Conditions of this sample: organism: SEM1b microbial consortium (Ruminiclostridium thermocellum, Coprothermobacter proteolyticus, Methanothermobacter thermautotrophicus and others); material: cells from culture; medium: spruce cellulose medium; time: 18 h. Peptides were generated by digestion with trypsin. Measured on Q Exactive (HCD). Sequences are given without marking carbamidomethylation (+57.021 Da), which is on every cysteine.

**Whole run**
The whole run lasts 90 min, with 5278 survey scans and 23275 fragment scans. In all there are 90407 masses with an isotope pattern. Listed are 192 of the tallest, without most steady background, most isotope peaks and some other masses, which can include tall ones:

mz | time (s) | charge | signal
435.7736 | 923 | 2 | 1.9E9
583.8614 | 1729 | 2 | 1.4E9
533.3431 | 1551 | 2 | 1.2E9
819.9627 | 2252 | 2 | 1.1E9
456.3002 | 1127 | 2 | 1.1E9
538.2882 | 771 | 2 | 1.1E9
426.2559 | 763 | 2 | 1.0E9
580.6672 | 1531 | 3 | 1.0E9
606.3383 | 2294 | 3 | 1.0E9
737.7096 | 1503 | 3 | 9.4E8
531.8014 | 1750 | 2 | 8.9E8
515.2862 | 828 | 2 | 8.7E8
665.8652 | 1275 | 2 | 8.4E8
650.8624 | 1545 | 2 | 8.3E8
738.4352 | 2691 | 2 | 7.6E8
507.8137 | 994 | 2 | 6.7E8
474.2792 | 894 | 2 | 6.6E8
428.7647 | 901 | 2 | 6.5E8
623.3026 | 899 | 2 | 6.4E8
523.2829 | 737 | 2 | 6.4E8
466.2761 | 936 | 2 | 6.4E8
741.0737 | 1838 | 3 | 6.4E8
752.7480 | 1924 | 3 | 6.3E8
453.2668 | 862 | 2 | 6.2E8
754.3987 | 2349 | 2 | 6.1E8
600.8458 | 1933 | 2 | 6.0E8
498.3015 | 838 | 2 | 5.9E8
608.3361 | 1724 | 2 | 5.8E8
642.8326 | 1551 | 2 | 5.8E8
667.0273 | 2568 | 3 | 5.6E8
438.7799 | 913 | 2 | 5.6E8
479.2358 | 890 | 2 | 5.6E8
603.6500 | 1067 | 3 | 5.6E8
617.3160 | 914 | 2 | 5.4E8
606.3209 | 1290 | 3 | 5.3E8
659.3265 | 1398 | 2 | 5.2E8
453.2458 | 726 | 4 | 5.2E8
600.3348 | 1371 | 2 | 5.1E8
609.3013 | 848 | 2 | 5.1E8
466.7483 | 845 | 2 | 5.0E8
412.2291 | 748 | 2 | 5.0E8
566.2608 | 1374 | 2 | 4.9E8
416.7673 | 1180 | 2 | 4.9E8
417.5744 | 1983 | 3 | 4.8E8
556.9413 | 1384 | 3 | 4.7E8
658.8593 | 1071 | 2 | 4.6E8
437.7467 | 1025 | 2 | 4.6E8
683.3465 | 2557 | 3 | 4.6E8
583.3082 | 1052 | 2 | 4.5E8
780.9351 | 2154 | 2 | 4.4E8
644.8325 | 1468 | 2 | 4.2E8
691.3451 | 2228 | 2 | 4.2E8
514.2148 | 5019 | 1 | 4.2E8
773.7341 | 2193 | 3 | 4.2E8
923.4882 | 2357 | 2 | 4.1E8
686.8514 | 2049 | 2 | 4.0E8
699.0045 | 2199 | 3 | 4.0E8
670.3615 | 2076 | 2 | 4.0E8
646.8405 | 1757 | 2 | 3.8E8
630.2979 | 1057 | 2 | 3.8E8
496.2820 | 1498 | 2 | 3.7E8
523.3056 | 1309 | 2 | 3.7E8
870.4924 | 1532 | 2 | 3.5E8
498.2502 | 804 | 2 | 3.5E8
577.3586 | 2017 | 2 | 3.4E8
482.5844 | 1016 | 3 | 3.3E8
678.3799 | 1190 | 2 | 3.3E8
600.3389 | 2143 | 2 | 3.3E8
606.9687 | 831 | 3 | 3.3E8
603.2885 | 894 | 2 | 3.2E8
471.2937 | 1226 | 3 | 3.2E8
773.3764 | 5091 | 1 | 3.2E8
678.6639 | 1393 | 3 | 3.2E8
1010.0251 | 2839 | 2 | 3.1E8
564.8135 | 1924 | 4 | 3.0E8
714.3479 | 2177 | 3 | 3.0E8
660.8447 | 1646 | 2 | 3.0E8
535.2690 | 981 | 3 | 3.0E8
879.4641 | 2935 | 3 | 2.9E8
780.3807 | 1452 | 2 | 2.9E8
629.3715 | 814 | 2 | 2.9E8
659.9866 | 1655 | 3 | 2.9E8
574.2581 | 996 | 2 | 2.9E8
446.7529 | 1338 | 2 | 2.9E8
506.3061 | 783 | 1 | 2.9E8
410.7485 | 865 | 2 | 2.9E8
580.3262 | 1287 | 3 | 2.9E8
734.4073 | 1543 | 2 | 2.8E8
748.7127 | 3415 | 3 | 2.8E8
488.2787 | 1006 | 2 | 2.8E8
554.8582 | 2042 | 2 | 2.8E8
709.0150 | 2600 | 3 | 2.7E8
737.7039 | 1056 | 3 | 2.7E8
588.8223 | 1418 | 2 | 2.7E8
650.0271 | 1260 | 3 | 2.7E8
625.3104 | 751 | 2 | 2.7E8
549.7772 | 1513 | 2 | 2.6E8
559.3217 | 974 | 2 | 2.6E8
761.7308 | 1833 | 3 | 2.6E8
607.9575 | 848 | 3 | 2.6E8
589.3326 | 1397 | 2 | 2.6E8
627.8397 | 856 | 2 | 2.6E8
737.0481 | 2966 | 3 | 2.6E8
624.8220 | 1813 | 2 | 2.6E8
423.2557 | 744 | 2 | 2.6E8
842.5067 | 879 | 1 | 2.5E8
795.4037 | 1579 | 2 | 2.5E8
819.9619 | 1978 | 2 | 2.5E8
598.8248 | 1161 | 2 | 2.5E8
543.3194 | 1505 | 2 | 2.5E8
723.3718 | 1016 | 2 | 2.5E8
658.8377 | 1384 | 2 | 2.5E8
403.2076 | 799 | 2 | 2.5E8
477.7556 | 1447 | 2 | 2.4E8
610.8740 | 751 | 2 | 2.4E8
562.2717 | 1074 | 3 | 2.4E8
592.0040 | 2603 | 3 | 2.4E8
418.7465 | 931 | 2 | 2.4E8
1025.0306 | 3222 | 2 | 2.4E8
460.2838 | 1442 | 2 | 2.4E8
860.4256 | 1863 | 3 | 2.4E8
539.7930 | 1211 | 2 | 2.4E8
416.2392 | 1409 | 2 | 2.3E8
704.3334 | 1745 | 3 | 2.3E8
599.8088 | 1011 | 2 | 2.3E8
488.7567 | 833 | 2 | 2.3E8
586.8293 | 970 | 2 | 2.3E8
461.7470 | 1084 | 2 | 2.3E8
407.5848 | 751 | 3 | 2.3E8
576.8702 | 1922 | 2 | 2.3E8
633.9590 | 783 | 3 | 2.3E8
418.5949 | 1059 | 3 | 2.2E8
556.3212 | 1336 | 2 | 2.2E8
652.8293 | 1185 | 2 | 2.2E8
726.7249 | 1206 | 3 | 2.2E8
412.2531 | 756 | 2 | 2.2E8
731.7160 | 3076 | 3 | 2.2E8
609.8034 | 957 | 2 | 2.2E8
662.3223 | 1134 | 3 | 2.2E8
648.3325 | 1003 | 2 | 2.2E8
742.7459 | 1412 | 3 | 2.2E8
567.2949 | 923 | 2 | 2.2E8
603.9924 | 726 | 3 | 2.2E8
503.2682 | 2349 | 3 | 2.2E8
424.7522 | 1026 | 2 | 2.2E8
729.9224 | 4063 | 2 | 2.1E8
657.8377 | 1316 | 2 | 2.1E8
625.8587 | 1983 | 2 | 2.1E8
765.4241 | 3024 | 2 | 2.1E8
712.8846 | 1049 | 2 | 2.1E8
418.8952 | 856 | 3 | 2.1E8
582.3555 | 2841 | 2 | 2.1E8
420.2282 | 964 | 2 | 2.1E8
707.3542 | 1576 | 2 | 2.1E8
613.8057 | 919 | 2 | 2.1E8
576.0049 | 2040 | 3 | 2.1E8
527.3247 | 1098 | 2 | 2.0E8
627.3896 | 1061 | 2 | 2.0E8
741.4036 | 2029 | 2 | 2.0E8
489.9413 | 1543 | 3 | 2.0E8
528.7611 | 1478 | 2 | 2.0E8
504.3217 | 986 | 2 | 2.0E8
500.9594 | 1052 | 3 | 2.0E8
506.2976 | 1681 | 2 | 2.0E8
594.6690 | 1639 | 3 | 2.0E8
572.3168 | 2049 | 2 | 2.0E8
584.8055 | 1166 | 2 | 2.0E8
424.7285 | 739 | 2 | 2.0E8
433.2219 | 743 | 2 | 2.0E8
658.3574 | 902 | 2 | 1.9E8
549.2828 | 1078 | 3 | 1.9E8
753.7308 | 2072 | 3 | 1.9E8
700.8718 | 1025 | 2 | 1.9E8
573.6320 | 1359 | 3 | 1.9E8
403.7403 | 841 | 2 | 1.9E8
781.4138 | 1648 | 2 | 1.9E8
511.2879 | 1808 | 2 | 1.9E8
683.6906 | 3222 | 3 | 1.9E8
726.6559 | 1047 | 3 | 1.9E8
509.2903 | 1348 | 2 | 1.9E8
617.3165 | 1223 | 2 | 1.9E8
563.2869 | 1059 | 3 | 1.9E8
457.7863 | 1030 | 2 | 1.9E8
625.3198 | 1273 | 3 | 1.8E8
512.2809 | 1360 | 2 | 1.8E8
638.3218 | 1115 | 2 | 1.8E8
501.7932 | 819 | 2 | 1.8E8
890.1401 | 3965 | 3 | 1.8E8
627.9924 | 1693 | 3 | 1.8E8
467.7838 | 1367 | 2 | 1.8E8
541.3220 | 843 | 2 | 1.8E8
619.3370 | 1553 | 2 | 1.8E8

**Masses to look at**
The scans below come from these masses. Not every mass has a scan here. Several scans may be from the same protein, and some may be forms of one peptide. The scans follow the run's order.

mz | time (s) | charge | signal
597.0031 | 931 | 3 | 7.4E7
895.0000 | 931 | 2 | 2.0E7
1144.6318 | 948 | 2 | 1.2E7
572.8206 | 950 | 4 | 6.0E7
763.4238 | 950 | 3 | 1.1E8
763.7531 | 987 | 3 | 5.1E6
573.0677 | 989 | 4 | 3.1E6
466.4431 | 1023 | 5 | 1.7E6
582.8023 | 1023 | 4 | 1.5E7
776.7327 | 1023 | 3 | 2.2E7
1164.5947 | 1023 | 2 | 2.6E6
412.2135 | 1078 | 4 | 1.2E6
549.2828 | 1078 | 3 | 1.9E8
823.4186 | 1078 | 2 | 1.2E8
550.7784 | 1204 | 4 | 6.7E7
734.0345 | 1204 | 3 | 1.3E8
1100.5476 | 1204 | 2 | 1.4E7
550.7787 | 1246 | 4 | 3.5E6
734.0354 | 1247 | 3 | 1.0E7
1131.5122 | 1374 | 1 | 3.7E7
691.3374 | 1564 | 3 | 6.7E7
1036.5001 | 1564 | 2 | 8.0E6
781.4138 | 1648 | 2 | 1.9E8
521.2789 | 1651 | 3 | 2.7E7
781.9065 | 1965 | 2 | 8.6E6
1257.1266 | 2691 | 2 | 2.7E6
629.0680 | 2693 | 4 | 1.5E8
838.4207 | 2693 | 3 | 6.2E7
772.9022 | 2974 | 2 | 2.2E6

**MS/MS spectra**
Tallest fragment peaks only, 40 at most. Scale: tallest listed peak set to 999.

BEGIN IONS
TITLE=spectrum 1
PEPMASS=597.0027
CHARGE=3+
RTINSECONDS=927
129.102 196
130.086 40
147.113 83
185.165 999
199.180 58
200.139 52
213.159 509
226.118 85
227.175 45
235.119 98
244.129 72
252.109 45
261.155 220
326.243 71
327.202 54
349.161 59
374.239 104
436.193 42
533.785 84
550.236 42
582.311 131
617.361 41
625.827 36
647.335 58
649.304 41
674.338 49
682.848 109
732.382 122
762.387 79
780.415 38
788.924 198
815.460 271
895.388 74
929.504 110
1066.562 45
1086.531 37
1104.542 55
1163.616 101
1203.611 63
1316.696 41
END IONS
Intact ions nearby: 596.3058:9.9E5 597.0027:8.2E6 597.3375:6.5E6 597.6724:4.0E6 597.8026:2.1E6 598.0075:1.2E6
Assignments: 147.113 (y1 +K), 261.155 (y2 +N), 374.239 (y3 +L), 617.361 (y6 +GSV), 815.460 (y8 +PT), 929.504 (y9 +N), 1066.562 (y10 +H), 533.785 (y10++), 1163.616 (y11 +P), 582.311 (y11++), 625.827 (y12++ +S), 682.848 (y13++ +N), 732.382 (y14++ +V), 788.924 (y15++ +I), 213.159 (b2 +VI), 326.243 (b3 +I), 1316.696 (b13), 129.102 (y1-H2O), 130.086 (y1-NH3), 244.129 (y2-NH3), 674.338 (y13-NH3++), 780.415 (y15-NH3++), 185.165 (a2), 199.180 (internal II-CO), 227.175 (internal II), 235.119 (internal PH), 252.109 (internal HN), 327.202 (internal IVN), 349.161 (internal PHN), 436.193 (internal NSPH)
Candidates, best first: {"VIIVNSPHNPTGSVLNK": 0.99}

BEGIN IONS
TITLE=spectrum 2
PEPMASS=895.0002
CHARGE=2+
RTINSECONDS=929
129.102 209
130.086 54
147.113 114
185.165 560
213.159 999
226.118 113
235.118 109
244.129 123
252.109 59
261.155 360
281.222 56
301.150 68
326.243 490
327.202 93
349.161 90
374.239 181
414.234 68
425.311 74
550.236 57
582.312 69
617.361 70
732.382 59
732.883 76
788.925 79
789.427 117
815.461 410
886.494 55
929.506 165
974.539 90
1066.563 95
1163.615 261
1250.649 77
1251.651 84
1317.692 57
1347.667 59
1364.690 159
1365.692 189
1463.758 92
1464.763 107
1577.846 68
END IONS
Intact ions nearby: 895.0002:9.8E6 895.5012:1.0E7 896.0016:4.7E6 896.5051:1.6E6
Same neutral mass as scan 1, in a different charge state and at about the same time. Shared peaks include that scan's y6, y8, y9, y10, y11, y11++, y14++ and y15++.
Assignments: 147.113 (y1 +K), 261.155 (y2 +N), 374.239 (y3 +L), 617.361 (y6 +GSV), 815.461 (y8 +PT), 929.506 (y9 +N), 1066.563 (y10 +H), 1163.615 (y11 +P), 582.312 (y11++), 1250.649 (y12 +S), 1364.690 (y13 +N), 1463.758 (y14 +V), 732.382 (y14++), 788.925 (y15++ +I), 213.159 (b2 +VI), 326.243 (b3 +I), 425.311 (b4 +V), 974.539 (b9), 129.102 (y1-H2O), 130.086 (y1-NH3), 244.129 (y2-NH3), 1347.667 (y13-NH3), 185.165 (a2), 886.494 (prec-NH3++), 235.118 (internal PH), 252.109 (internal HN), 301.150 (internal VNS), 327.202 (internal IVN), 349.161 (internal PHN), 414.234 (internal IVNS), 732.883 (y14++ 13C), 789.427 (y15++ 13C), 1251.651 (y12 13C), 1365.692 (y13 13C), 1464.763 (y14 13C)
Candidates, best first: {"VIIVNSPHNPTGSVLNK": 0.99}

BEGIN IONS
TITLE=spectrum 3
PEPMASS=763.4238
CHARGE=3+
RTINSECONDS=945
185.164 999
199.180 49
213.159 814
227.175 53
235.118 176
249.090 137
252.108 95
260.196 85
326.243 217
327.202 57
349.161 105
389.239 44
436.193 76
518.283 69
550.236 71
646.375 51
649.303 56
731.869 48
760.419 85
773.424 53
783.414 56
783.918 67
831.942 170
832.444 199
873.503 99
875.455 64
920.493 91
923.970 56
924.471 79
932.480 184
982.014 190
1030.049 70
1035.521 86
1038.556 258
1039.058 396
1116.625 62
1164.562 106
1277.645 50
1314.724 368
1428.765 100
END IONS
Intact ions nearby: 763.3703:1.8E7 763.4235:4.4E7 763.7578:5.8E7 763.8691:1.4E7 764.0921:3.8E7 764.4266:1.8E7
Relative to scan 1, this peptide measures about 499.26 Da heavier. Recurring here: that scan's b2 and b3. Shifted by that mass: that scan's y1 to 646.375 (y5 here), y2 to 760.419 (y6 here), y3 to 873.503 (y7 here), y6 to 1116.625 (y10 here), y8 to 1314.724 (y12 here).
Assignments: 260.196 (y2 +LK), 389.239 (y3 +E), 518.283 (y4 +E), 646.375 (y5 +K), 760.419 (y6 +N), 873.503 (y7 +L), 1116.625 (y10 +GSV), 1314.724 (y12 +PT), 1428.765 (y13 +N), 783.414 (y14++ +H), 831.942 (y15++ +P), 875.455 (y16++ +S), 932.480 (y17++ +N), 982.014 (y18++ +V), 1038.556 (y19++ +I), 213.159 (b2 +VI), 326.243 (b3 +I), 923.970 (y17-NH3++), 1030.049 (y19-NH3++), 185.164 (a2), 199.180 (internal II-CO), 227.175 (internal II), 235.118 (internal PH), 252.108 (internal HN), 327.202 (internal IVN), 349.161 (internal PHN), 436.193 (internal NSPH), 783.918 (y14++ 13C), 832.444 (y15++ 13C), 924.471 (y17-NH3++ 13C), 1039.058 (y19++ 13C)
Candidates, best first: {"VIIVNSPHNPTGSVLNKEELK": 0.99}

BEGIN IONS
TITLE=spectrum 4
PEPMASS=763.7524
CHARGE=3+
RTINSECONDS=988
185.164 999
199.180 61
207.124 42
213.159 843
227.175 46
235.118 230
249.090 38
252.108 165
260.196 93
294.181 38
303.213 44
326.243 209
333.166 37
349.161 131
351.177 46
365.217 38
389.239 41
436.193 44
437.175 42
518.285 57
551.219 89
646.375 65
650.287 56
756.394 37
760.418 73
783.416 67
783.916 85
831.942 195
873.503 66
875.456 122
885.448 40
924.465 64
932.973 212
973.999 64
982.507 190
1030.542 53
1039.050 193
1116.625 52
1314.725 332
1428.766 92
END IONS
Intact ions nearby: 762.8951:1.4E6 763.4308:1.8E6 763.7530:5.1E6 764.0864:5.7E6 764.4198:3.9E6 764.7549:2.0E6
Against scan 3, the neutral mass is about 0.99 Da heavier. The peaks in common include that scan's y6, y7, y10, y12, y13, y14++, y15++ and y16++. Moved by the same mass, divided by the ion's charge: scan 3's y17++ to 932.973, y18++ to 982.507, y19++ to 1039.050.
Assignments: 260.196 (y2 +LK), 389.239 (y3 +E), 518.285 (y4 +E), 646.375 (y5 +K), 760.418 (y6 +N), 873.503 (y7 +L), 1116.625 (y10 +GSV), 1314.725 (y12 +PT), 1428.766 (y13 +N), 783.416 (y14++ +H), 831.942 (y15++ +P), 875.456 (y16++ +S), 932.973 (y17++ +N[Deamidated]), 982.507 (y18++ +V), 1039.050 (y19++ +I), 213.159 (b2 +VI), 326.243 (b3 +I), 924.465 (y17-NH3++), 973.999 (y18-NH3++), 1030.542 (y19-NH3++), 185.164 (a2), 199.180 (internal II-CO), 207.124 (internal PH-CO), 227.175 (internal II), 235.118 (internal PH), 252.108 (internal HN), 349.161 (internal PHN), 436.193 (internal SPHN), 437.175 (internal N[Deamidated]SPH), 783.916 (y14++ 13C)
Candidates, best first: {"VIIVN[Deamidated]SPHNPTGSVLNKEELK": 0.99}

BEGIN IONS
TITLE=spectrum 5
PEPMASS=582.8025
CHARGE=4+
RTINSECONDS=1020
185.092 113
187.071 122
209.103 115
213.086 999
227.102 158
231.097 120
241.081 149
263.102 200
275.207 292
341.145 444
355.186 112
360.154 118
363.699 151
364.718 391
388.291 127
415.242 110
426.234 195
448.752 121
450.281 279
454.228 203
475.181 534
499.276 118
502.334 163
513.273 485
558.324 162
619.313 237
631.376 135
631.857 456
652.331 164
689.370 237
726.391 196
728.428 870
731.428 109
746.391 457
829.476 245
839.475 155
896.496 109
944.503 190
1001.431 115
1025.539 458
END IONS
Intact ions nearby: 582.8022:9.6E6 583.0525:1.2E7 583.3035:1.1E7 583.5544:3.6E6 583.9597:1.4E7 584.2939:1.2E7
Assignments: 275.207 (y2 +KK), 388.291 (y3 +I), 502.334 (y4 +N), 631.376 (y5 +E), 728.428 (y6 +P), 364.718 (y6++), 829.476 (y7 +T), 415.242 (y7++), 944.503 (y8 +D), 652.331 (y11++ +PDF), 450.281 (b4), 726.391 (b6 +FE), 363.699 (b6++), 839.475 (b7 +I), 896.496 (b8 +G), 448.752 (b8++), 1025.539 (b9 +E), 513.273 (b9++), 619.313 (b11++ +PD), 355.186 (b6-NH3++), 185.092 (internal PD-CO), 187.071 (internal GE), 209.103 (internal AH), 213.086 (internal PD), 227.102 (internal EP), 263.102 (internal DF), 341.145 (internal PEN), 360.154 (internal PDF), 454.228 (internal PENI), 475.181 (internal PDFD)
Candidates, best first: {"KIAHFEIGEPDFDTPENIKK": 0.99}

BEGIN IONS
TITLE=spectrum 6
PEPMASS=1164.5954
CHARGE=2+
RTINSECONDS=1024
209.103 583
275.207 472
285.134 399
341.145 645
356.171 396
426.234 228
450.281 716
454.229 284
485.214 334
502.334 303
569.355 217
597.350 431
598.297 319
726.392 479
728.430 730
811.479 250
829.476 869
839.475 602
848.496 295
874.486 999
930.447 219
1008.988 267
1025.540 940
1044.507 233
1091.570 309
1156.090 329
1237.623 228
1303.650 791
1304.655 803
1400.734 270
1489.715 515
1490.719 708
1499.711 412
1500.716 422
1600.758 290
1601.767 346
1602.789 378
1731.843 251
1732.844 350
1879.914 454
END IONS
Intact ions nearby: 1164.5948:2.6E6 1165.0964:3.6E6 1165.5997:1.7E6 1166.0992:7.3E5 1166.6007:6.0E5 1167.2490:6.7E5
The same neutral mass as scan 5, at another charge and at about the same time. The peaks in common include that scan's b4, b6, b7, b9, y2, y4, y6 and y7.
Assignments: 275.207 (y2 +KK), 502.334 (y4 +NI), 728.430 (y6 +PE), 829.476 (y7 +T), 1091.570 (y9 +FD), 1303.650 (y11 +PD), 1489.715 (y13 +GE), 1602.789 (y14 +I), 1731.843 (y15 +E), 450.281 (b4), 597.350 (b5 +F), 726.392 (b6 +E), 839.475 (b7 +I), 1025.540 (b9 +GE), 1237.623 (b11 +PD), 1499.711 (b13 +FD), 1600.758 (b14 +T), 569.355 (a5), 811.479 (a7), 1156.090 (prec-NH3++), 209.103 (internal AH), 285.134 (internal HF), 341.145 (internal PEN), 356.171 (internal AHF), 454.229 (internal PENI), 485.214 (internal AHFE), 1304.655 (y11 13C), 1490.719 (y13 13C), 1500.716 (b13 13C), 1601.767 (b14 13C), 1732.844 (y15 13C)
Candidates, best first: {"KIAHFEIGEPDFDTPENIKK": 0.99}

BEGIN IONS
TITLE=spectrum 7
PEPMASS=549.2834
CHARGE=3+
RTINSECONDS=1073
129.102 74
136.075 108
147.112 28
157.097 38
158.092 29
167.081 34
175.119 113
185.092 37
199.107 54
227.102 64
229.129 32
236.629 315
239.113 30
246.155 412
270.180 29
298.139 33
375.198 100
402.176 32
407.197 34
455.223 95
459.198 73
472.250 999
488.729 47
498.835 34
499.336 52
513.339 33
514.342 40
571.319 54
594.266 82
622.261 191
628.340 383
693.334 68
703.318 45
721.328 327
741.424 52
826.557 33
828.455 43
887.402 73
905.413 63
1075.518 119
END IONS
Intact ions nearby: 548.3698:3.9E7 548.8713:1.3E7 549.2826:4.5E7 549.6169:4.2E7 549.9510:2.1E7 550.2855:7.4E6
Assignments: 175.119 (y1 +R), 246.155 (y2 +A), 375.198 (y3 +E), 472.250 (y4 +P), 236.629 (y4++), 571.319 (y5 +V), 628.340 (y6 +G), 741.424 (y7 +L), 828.455 (y8 +S), 459.198 (b4), 622.261 (b5 +Y), 721.328 (b6 +V), 905.413 (b8 +PS), 1075.518 (b10 +LG), 158.092 (y1-NH3), 229.129 (y2-NH3), 455.223 (y4-NH3), 703.318 (b6-H2O), 887.402 (b8-H2O), 594.266 (a5), 693.334 (a6), 129.102 (internal GV-CO), 157.097 (internal GV), 167.081 (internal PS-H2O), 185.092 (internal PS), 199.107 (internal PE-CO), 227.102 (internal PE), 239.113 (internal TH), 270.180 (internal LGV), 298.139 (internal PEA), 402.176 (internal YTH), 136.075 (imm. Y)
Candidates, best first: {"GYTHYVPSLGVPEAR": 0.99}

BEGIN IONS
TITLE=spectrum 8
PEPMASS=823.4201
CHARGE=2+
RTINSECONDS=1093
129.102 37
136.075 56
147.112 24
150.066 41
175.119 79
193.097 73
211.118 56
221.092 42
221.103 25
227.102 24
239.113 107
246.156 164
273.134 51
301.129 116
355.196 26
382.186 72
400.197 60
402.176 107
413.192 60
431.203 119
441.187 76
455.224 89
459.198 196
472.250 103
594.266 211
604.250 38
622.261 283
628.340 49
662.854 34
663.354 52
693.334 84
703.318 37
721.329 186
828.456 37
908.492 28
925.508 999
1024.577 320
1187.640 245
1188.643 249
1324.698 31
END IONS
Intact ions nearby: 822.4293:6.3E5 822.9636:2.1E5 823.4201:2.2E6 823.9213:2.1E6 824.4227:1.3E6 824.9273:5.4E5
Same neutral mass as scan 7, in a different charge state and at about the same time. Shared peaks include that scan's b4, b5, b6, y1, y2, y4, y6 and y8.
Assignments: 175.119 (y1 +R), 246.156 (y2 +A), 472.250 (y4 +PE), 628.340 (y6 +GV), 828.456 (y8 +SL), 925.508 (y9 +P), 1024.577 (y10 +V), 1187.640 (y11 +Y), 1324.698 (y12 +H), 662.854 (y12++), 221.092 (b2 +GY), 459.198 (b4 +TH), 622.261 (b5 +Y), 721.329 (b6 +V), 455.224 (y4-NH3), 441.187 (b4-H2O), 604.250 (b5-H2O), 703.318 (b6-H2O), 193.097 (a2), 431.203 (a4), 594.266 (a5), 693.334 (a6), 211.118 (internal TH-CO), 221.103 (internal TH-H2O), 227.102 (internal PE), 239.113 (internal TH), 273.134 (internal HY-CO), 301.129 (internal HY), 355.196 (internal PSLG), 400.197 (internal HYV), 402.176 (internal YTH), 136.075 (imm. Y), 663.354 (y12++ 13C), 1188.643 (y11 13C)
Candidates, best first: {"GYTHYVPSLGVPEAR": 0.99}

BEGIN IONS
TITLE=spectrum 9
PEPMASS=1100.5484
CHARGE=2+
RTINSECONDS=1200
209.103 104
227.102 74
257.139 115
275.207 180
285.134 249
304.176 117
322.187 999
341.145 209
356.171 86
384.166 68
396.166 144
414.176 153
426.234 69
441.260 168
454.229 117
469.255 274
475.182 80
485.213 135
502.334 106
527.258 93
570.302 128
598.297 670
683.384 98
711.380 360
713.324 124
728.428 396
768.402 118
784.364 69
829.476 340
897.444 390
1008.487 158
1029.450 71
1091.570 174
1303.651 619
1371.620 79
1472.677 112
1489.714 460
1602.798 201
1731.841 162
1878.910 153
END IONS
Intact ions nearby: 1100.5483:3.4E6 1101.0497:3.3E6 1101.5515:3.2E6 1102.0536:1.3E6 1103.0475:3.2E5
Against scan 6, this peptide measures about 128.09 Da lighter. Shared peaks include that scan's y4, y6, y7, y9, y11, y13, y14 and y15. Shifted by that mass: scan 6's b4 to 322.187 (b3 here), b5 to 469.255 (b4 here), b6 to 598.297 (b5 here), b7 to 711.380 (b6 here), b9 to 897.444 (b8 here).
Assignments: 275.207 (y2 +KK), 502.334 (y4 +NI), 728.428 (y6 +PE), 829.476 (y7 +T), 1091.570 (y9 +FD), 1303.651 (y11 +PD), 1489.714 (y13 +GE), 1602.798 (y14 +I), 1731.841 (y15 +E), 1878.910 (y16 +F), 1008.487 (y17++ +H), 322.187 (b3 +IAH), 469.255 (b4 +F), 598.297 (b5 +E), 711.380 (b6 +I), 768.402 (b7 +G), 897.444 (b8 +E), 1371.620 (b12), 1472.677 (b13 +T), 304.176 (b3-H2O), 441.260 (a4), 570.302 (a5), 683.384 (a6), 209.103 (internal AH), 227.102 (internal EP), 257.139 (internal HF-CO), 285.134 (internal HF), 341.145 (internal PEN), 356.171 (internal AHF), 396.166 (internal HFE-H2O), 414.176 (internal HFE), 454.229 (internal PENI), 475.182 (internal PDFD), 485.213 (internal AHFE), 527.258 (internal HFEI)
Candidates, best first: {"IAHFEIGEPDFDTPENIKK": 0.99}

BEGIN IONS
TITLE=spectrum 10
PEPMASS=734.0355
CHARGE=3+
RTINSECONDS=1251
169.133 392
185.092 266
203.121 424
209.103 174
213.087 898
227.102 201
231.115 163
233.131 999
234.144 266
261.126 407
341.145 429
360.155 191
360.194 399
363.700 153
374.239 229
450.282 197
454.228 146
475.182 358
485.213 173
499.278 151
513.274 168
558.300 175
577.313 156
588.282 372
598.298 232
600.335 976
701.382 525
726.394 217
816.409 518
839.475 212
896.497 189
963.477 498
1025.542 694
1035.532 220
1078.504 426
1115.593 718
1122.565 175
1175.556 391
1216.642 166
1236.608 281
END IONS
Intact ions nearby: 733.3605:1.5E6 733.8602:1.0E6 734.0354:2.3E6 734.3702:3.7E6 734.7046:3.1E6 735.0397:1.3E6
Compared with scan 6, this peptide measures about 128.09 Da lighter. Shared peaks include scan 6's b4, b6, b7 and b9. Shifted by that mass: scan 6's y4 to 374.239 (y3 here), y6 to 600.335 (y5 here), y7 to 701.382 (y6 here), y9 to 963.477 (y8 here), y11 to 1175.556 (y10 here).
Assignments: 374.239 (y3 +NIK), 600.335 (y5 +PE), 701.382 (y6 +T), 816.409 (y7 +D), 963.477 (y8 +F), 1078.504 (y9 +D), 1175.556 (y10 +P), 588.282 (y10++), 450.282 (b4), 726.394 (b6 +FE), 363.700 (b6++), 839.475 (b7 +I), 896.497 (b8 +G), 1025.542 (b9 +E), 513.274 (b9++), 185.092 (internal PD-CO), 209.103 (internal AH), 213.087 (internal PD), 227.102 (internal EP), 341.145 (internal PEN), 360.155 (internal PDF), 454.228 (internal PENI), 475.182 (internal PDFD), 485.213 (internal AHFE)
Candidates, best first: {"KIAHFEIGEPDFDTPENIK": 0.99}

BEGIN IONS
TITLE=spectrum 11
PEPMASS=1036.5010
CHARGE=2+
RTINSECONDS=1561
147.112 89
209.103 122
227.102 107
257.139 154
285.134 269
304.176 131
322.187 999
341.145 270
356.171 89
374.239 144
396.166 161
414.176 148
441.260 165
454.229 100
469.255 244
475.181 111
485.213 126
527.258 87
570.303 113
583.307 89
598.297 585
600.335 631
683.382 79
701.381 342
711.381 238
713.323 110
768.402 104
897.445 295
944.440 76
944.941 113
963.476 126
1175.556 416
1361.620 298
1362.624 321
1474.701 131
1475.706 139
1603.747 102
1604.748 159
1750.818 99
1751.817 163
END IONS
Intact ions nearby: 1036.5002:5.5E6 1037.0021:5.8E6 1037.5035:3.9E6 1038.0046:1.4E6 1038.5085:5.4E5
Against scan 9, the neutral mass is about 128.09 Da lighter. Recurring here: scan 9's b3, b4, b5, b6, b7 and b8. Shifted by that mass: scan 9's y2 to 147.112 (y1 here), y4 to 374.239 (y3 here), y6 to 600.335 (y5 here), y7 to 701.381 (y6 here), y9 to 963.476 (y8 here).
Assignments: 147.112 (y1 +K), 374.239 (y3 +NI), 600.335 (y5 +PE), 701.381 (y6 +T), 963.476 (y8 +FD), 1175.556 (y10 +PD), 1361.620 (y12 +GE), 1474.701 (y13 +I), 1603.747 (y14 +E), 1750.818 (y15 +F), 944.440 (y16++ +H), 322.187 (b3 +IAH), 469.255 (b4 +F), 598.297 (b5 +E), 711.381 (b6 +I), 768.402 (b7 +G), 897.445 (b8 +E), 583.307 (y5-NH3), 304.176 (b3-H2O), 441.260 (a4), 570.303 (a5), 683.382 (a6), 209.103 (internal AH), 227.102 (internal EP), 257.139 (internal HF-CO), 285.134 (internal HF), 341.145 (internal PEN), 356.171 (internal AHF), 396.166 (internal HFE-H2O), 414.176 (internal HFE), 454.229 (internal PENI), 475.181 (internal PDFD), 485.213 (internal AHFE), 527.258 (internal HFEI), 944.941 (y16++ 13C), 1362.624 (y12 13C), 1475.706 (y13 13C), 1604.748 (y14 13C), 1751.817 (y15 13C)
Candidates, best first: {"IAHFEIGEPDFDTPENIK": 0.99}

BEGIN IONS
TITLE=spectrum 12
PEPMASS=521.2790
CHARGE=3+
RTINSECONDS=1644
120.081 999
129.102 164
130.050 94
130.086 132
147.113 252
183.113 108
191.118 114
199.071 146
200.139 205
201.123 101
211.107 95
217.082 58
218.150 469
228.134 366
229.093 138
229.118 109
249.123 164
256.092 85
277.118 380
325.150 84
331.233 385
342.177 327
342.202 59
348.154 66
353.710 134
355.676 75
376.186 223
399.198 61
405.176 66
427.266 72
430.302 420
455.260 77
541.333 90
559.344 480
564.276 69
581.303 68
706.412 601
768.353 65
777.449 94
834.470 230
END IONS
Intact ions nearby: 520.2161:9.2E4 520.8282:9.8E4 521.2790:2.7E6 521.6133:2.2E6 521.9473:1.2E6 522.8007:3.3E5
Assignments: 147.113 (y1 +K), 218.150 (y2 +A), 331.233 (y3 +L), 430.302 (y4 +V), 559.344 (y5 +E), 706.412 (y6 +F), 353.710 (y6++), 777.449 (y7 +A), 834.470 (y8 +G), 228.134 (b2 +LN), 342.177 (b3 +N), 455.260 (b4 +L), 129.102 (y1-H2O), 130.086 (y1-NH3), 201.123 (y2-NH3), 541.333 (y5-H2O), 211.107 (b2-NH3), 325.150 (b3-NH3), 581.303 (b6-H2O), 768.353 (b8-NH3), 200.139 (a2), 427.266 (a4), 199.071 (internal SE-H2O), 217.082 (internal SE), 229.093 (internal NN), 229.118 (internal EV), 249.123 (internal FE-CO), 277.118 (internal FE), 342.202 (internal EVL), 348.154 (internal AFE), 376.186 (internal FEV), 399.198 (internal NNLG), 405.176 (internal EGAF), 120.081 (imm. F)
Candidates, best first: {"LNNLGSEGAFEVLAK": 0.99}

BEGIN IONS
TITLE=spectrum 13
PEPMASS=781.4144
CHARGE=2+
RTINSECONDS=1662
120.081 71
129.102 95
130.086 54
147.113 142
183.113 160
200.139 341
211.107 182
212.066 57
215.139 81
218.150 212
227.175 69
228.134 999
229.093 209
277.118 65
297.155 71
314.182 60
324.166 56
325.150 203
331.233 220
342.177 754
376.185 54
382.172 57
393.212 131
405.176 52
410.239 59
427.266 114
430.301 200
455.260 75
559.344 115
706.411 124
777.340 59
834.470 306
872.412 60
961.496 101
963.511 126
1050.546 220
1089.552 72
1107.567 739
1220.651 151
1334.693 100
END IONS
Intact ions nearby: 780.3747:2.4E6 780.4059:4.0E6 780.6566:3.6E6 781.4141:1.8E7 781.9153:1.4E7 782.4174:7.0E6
The same neutral mass as scan 12, in a different charge state and at about the same time. Shared peaks include that scan's b4, y1, y2, y3, y4, y5, y6 and y8.
Assignments: 147.113 (y1 +K), 218.150 (y2 +A), 331.233 (y3 +L), 430.301 (y4 +V), 559.344 (y5 +E), 706.411 (y6 +F), 834.470 (y8 +GA), 963.511 (y9 +E), 1050.546 (y10 +S), 1107.567 (y11 +G), 1220.651 (y12 +L), 1334.693 (y13 +N), 228.134 (b2 +LN), 342.177 (b3 +N), 455.260 (b4 +L), 129.102 (y1-H2O), 130.086 (y1-NH3), 1089.552 (y11-H2O), 211.107 (b2-NH3), 324.166 (b3-H2O), 325.150 (b3-NH3), 200.139 (a2), 314.182 (a3), 427.266 (a4), 229.093 (internal NN), 277.118 (internal FE), 376.185 (internal FEV), 405.176 (internal EGAF), 120.081 (imm. F)
Candidates, best first: {"LNNLGSEGAFEVLAK": 0.99}

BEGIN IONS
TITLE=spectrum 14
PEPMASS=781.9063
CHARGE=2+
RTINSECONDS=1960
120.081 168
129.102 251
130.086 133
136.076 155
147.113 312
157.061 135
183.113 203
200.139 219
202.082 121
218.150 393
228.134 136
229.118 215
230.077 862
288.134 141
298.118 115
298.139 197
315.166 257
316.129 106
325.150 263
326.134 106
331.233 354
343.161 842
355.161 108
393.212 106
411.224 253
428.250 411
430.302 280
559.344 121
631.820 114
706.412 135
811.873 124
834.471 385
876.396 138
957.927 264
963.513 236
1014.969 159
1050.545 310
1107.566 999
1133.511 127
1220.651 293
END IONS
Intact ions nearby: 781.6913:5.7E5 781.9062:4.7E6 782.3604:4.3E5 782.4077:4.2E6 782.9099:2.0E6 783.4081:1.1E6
Against scan 12, this peptide measures about 0.98 Da heavier. Shared peaks include scan 12's y1, y2, y3, y4, y5, y6 and y8. Moved by the same mass: that scan's b2 to 229.118, b3 to 343.161.
Assignments: 147.113 (y1 +K), 218.150 (y2 +A), 331.233 (y3 +L), 430.302 (y4 +V), 559.344 (y5 +E), 706.412 (y6 +F), 834.471 (y8 +GA), 963.513 (y9 +E), 1050.545 (y10 +S), 1107.566 (y11 +G), 1220.651 (y12 +L), 229.118 (b2 +LN[Deamidated]), 343.161 (b3 +N), 1133.511 (b11), 129.102 (y1-H2O), 130.086 (y1-NH3), 200.139 (y2-H2O), 325.150 (b3-H2O), 326.134 (b3-NH3), 315.166 (a3), 202.082 (internal N[Deamidated]N-CO), 228.134 (internal NL), 230.077 (internal N[Deamidated]N), 120.081 (imm. F)
Candidates, best first: {"LN[Deamidated]NLGSEGAFEVLAK": 0.75, "LNN[Deamidated]LGSEGAFEVLAK": 0.20}
The doubt is over which residue is modified.

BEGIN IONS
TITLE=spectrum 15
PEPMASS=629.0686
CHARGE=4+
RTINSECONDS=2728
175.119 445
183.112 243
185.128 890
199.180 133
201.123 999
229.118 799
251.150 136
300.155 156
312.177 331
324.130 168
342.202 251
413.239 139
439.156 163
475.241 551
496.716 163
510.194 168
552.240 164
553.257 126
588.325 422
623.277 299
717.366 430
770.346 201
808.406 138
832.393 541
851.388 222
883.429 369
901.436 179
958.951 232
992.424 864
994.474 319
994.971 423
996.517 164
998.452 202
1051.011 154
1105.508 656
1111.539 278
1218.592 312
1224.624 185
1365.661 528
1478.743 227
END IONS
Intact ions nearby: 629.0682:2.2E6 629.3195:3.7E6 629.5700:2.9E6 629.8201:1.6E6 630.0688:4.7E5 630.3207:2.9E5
Assignments: 175.119 (y1 +R), 312.177 (y2 +H), 475.241 (y3 +Y), 588.325 (y4 +L), 717.366 (y5 +E), 832.393 (y6 +D), 992.424 (y7 +C), 496.716 (y7++), 1105.508 (y8 +L), 553.257 (y8++), 1218.592 (y9 +I), 1365.661 (y10 +F), 1478.743 (y11 +L), 808.406 (y12++ +H), 901.436 (y14++ +GE), 958.951 (y15++ +D), 994.474 (y16++ +A), 1051.011 (y17++ +L), 185.128 (b2 +AI), 413.239 (b4 +LD), 201.123 (internal LD-CO), 229.118 (internal LD), 251.150 (internal HL), 300.155 (internal DLA), 324.130 (internal GEH), 342.202 (internal ILD), 439.156 (internal DGEH), 994.971 (y16++ 13C)
Candidates, best first: {"AILDLADGEHLFILCDELYHR": 0.99}

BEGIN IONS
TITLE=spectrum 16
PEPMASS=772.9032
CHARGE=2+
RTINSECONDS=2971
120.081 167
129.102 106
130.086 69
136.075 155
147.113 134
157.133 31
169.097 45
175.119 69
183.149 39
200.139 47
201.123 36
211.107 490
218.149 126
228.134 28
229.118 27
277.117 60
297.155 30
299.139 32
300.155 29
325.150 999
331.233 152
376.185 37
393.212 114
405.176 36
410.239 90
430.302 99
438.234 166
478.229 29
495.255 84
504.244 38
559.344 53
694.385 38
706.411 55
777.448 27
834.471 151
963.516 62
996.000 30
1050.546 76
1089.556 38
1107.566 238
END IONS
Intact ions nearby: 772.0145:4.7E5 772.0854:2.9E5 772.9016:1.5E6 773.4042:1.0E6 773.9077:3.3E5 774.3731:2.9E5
Assignments: 147.113 (y1 +K), 218.149 (y2 +A), 331.233 (y3 +L), 430.302 (y4 +V), 559.344 (y5 +E), 706.411 (y6 +F), 777.448 (y7 +A), 834.471 (y8 +G), 963.516 (y9 +E), 1050.546 (y10 +S), 1107.566 (y11 +G), 211.107 (b2 +LN[Ammonia-loss]), 325.150 (b3 +N), 438.234 (b4 +L), 495.255 (b5 +G), 129.102 (y1-H2O), 130.086 (y1-NH3), 200.139 (y2-H2O), 201.123 (y2-NH3), 1089.556 (y11-H2O), 478.229 (b5-NH3), 297.155 (a3), 410.239 (a4), 228.134 (internal NL), 229.118 (internal EV), 277.117 (internal FE), 376.185 (internal FEV), 405.176 (internal EGAF), 120.081 (imm. F)
Candidates, best first: {"LN[Ammonia-loss]NLGSEGAFEVLAK": 0.45, "LNN[Ammonia-loss]LGSEGAFEVLAK": 0.25, "none of these": 0.30}
The doubt is over which residue is modified.

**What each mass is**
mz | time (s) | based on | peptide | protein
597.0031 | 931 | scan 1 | VIIVNSPHNPTGSVLNK | Aminotransferase (B5Y9Q5)
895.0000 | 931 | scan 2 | VIIVNSPHNPTGSVLNK | Aminotransferase (B5Y9Q5)
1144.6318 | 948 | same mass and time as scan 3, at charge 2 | VIIVNSPHNPTGSVLNKEELK | Aminotransferase (B5Y9Q5)
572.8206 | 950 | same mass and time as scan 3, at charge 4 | VIIVNSPHNPTGSVLNKEELK | Aminotransferase (B5Y9Q5)
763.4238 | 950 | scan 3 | VIIVNSPHNPTGSVLNKEELK | Aminotransferase (B5Y9Q5)
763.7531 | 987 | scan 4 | VIIVN[Deamidated]SPHNPTGSVLNKEELK | Aminotransferase (B5Y9Q5)
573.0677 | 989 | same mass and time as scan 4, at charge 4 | VIIVN[Deamidated]SPHNPTGSVLNKEELK | Aminotransferase (B5Y9Q5)
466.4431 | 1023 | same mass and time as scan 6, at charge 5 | KIAHFEIGEPDFDTPENIKK | Aminotransferase (B5Y9Q5)
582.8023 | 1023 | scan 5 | KIAHFEIGEPDFDTPENIKK | Aminotransferase (B5Y9Q5)
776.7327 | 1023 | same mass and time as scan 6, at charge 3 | KIAHFEIGEPDFDTPENIKK | Aminotransferase (B5Y9Q5)
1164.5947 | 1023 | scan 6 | KIAHFEIGEPDFDTPENIKK | Aminotransferase (B5Y9Q5)
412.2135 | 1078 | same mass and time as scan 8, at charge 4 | GYTHYVPSLGVPEAR | Aminotransferase (B5Y9Q5)
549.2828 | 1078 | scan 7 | GYTHYVPSLGVPEAR | Aminotransferase (B5Y9Q5)
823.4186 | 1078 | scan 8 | GYTHYVPSLGVPEAR | Aminotransferase (B5Y9Q5)
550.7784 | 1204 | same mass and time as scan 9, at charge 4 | IAHFEIGEPDFDTPENIKK | Aminotransferase (B5Y9Q5)
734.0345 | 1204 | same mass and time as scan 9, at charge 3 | IAHFEIGEPDFDTPENIKK | Aminotransferase (B5Y9Q5)
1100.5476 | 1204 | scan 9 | IAHFEIGEPDFDTPENIKK | Aminotransferase (B5Y9Q5)
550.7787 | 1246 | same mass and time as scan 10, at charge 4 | KIAHFEIGEPDFDTPENIK | Aminotransferase (B5Y9Q5)
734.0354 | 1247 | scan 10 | KIAHFEIGEPDFDTPENIK | Aminotransferase (B5Y9Q5)
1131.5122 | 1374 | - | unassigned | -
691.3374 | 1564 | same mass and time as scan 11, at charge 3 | IAHFEIGEPDFDTPENIK | Aminotransferase (B5Y9Q5)
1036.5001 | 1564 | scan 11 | IAHFEIGEPDFDTPENIK | Aminotransferase (B5Y9Q5)
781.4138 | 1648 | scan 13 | LNNLGSEGAFEVLAK | Aminotransferase (B5Y9Q5)
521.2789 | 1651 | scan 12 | LNNLGSEGAFEVLAK | Aminotransferase (B5Y9Q5)
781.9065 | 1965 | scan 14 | LN[Deamidated]NLGSEGAFEVLAK (site uncertain) | Aminotransferase (B5Y9Q5)
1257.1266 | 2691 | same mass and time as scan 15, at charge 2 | AILDLADGEHLFILCDELYHR | Aminotransferase (B5Y9Q5)
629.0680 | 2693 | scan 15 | AILDLADGEHLFILCDELYHR | Aminotransferase (B5Y9Q5)
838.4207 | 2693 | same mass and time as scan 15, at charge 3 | AILDLADGEHLFILCDELYHR | Aminotransferase (B5Y9Q5)
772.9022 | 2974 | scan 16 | LN[Ammonia-loss]NLGSEGAFEVLAK (only a guess) | Aminotransferase (B5Y9Q5), if the peptide is right

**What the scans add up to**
- Scans 1, 2, 3, 4, 5, 6, 7, 8, 9, 10, 11, 12, 13, 14 and 15: 9 peptides of Aminotransferase (COPRO5265_1194, B5Y9Q5, Coprothermobacter proteolyticus). These scans cover residues 8-22, 32-51, 60-74 and 167-208 of its 391 residues. Scan 16 may belong here too.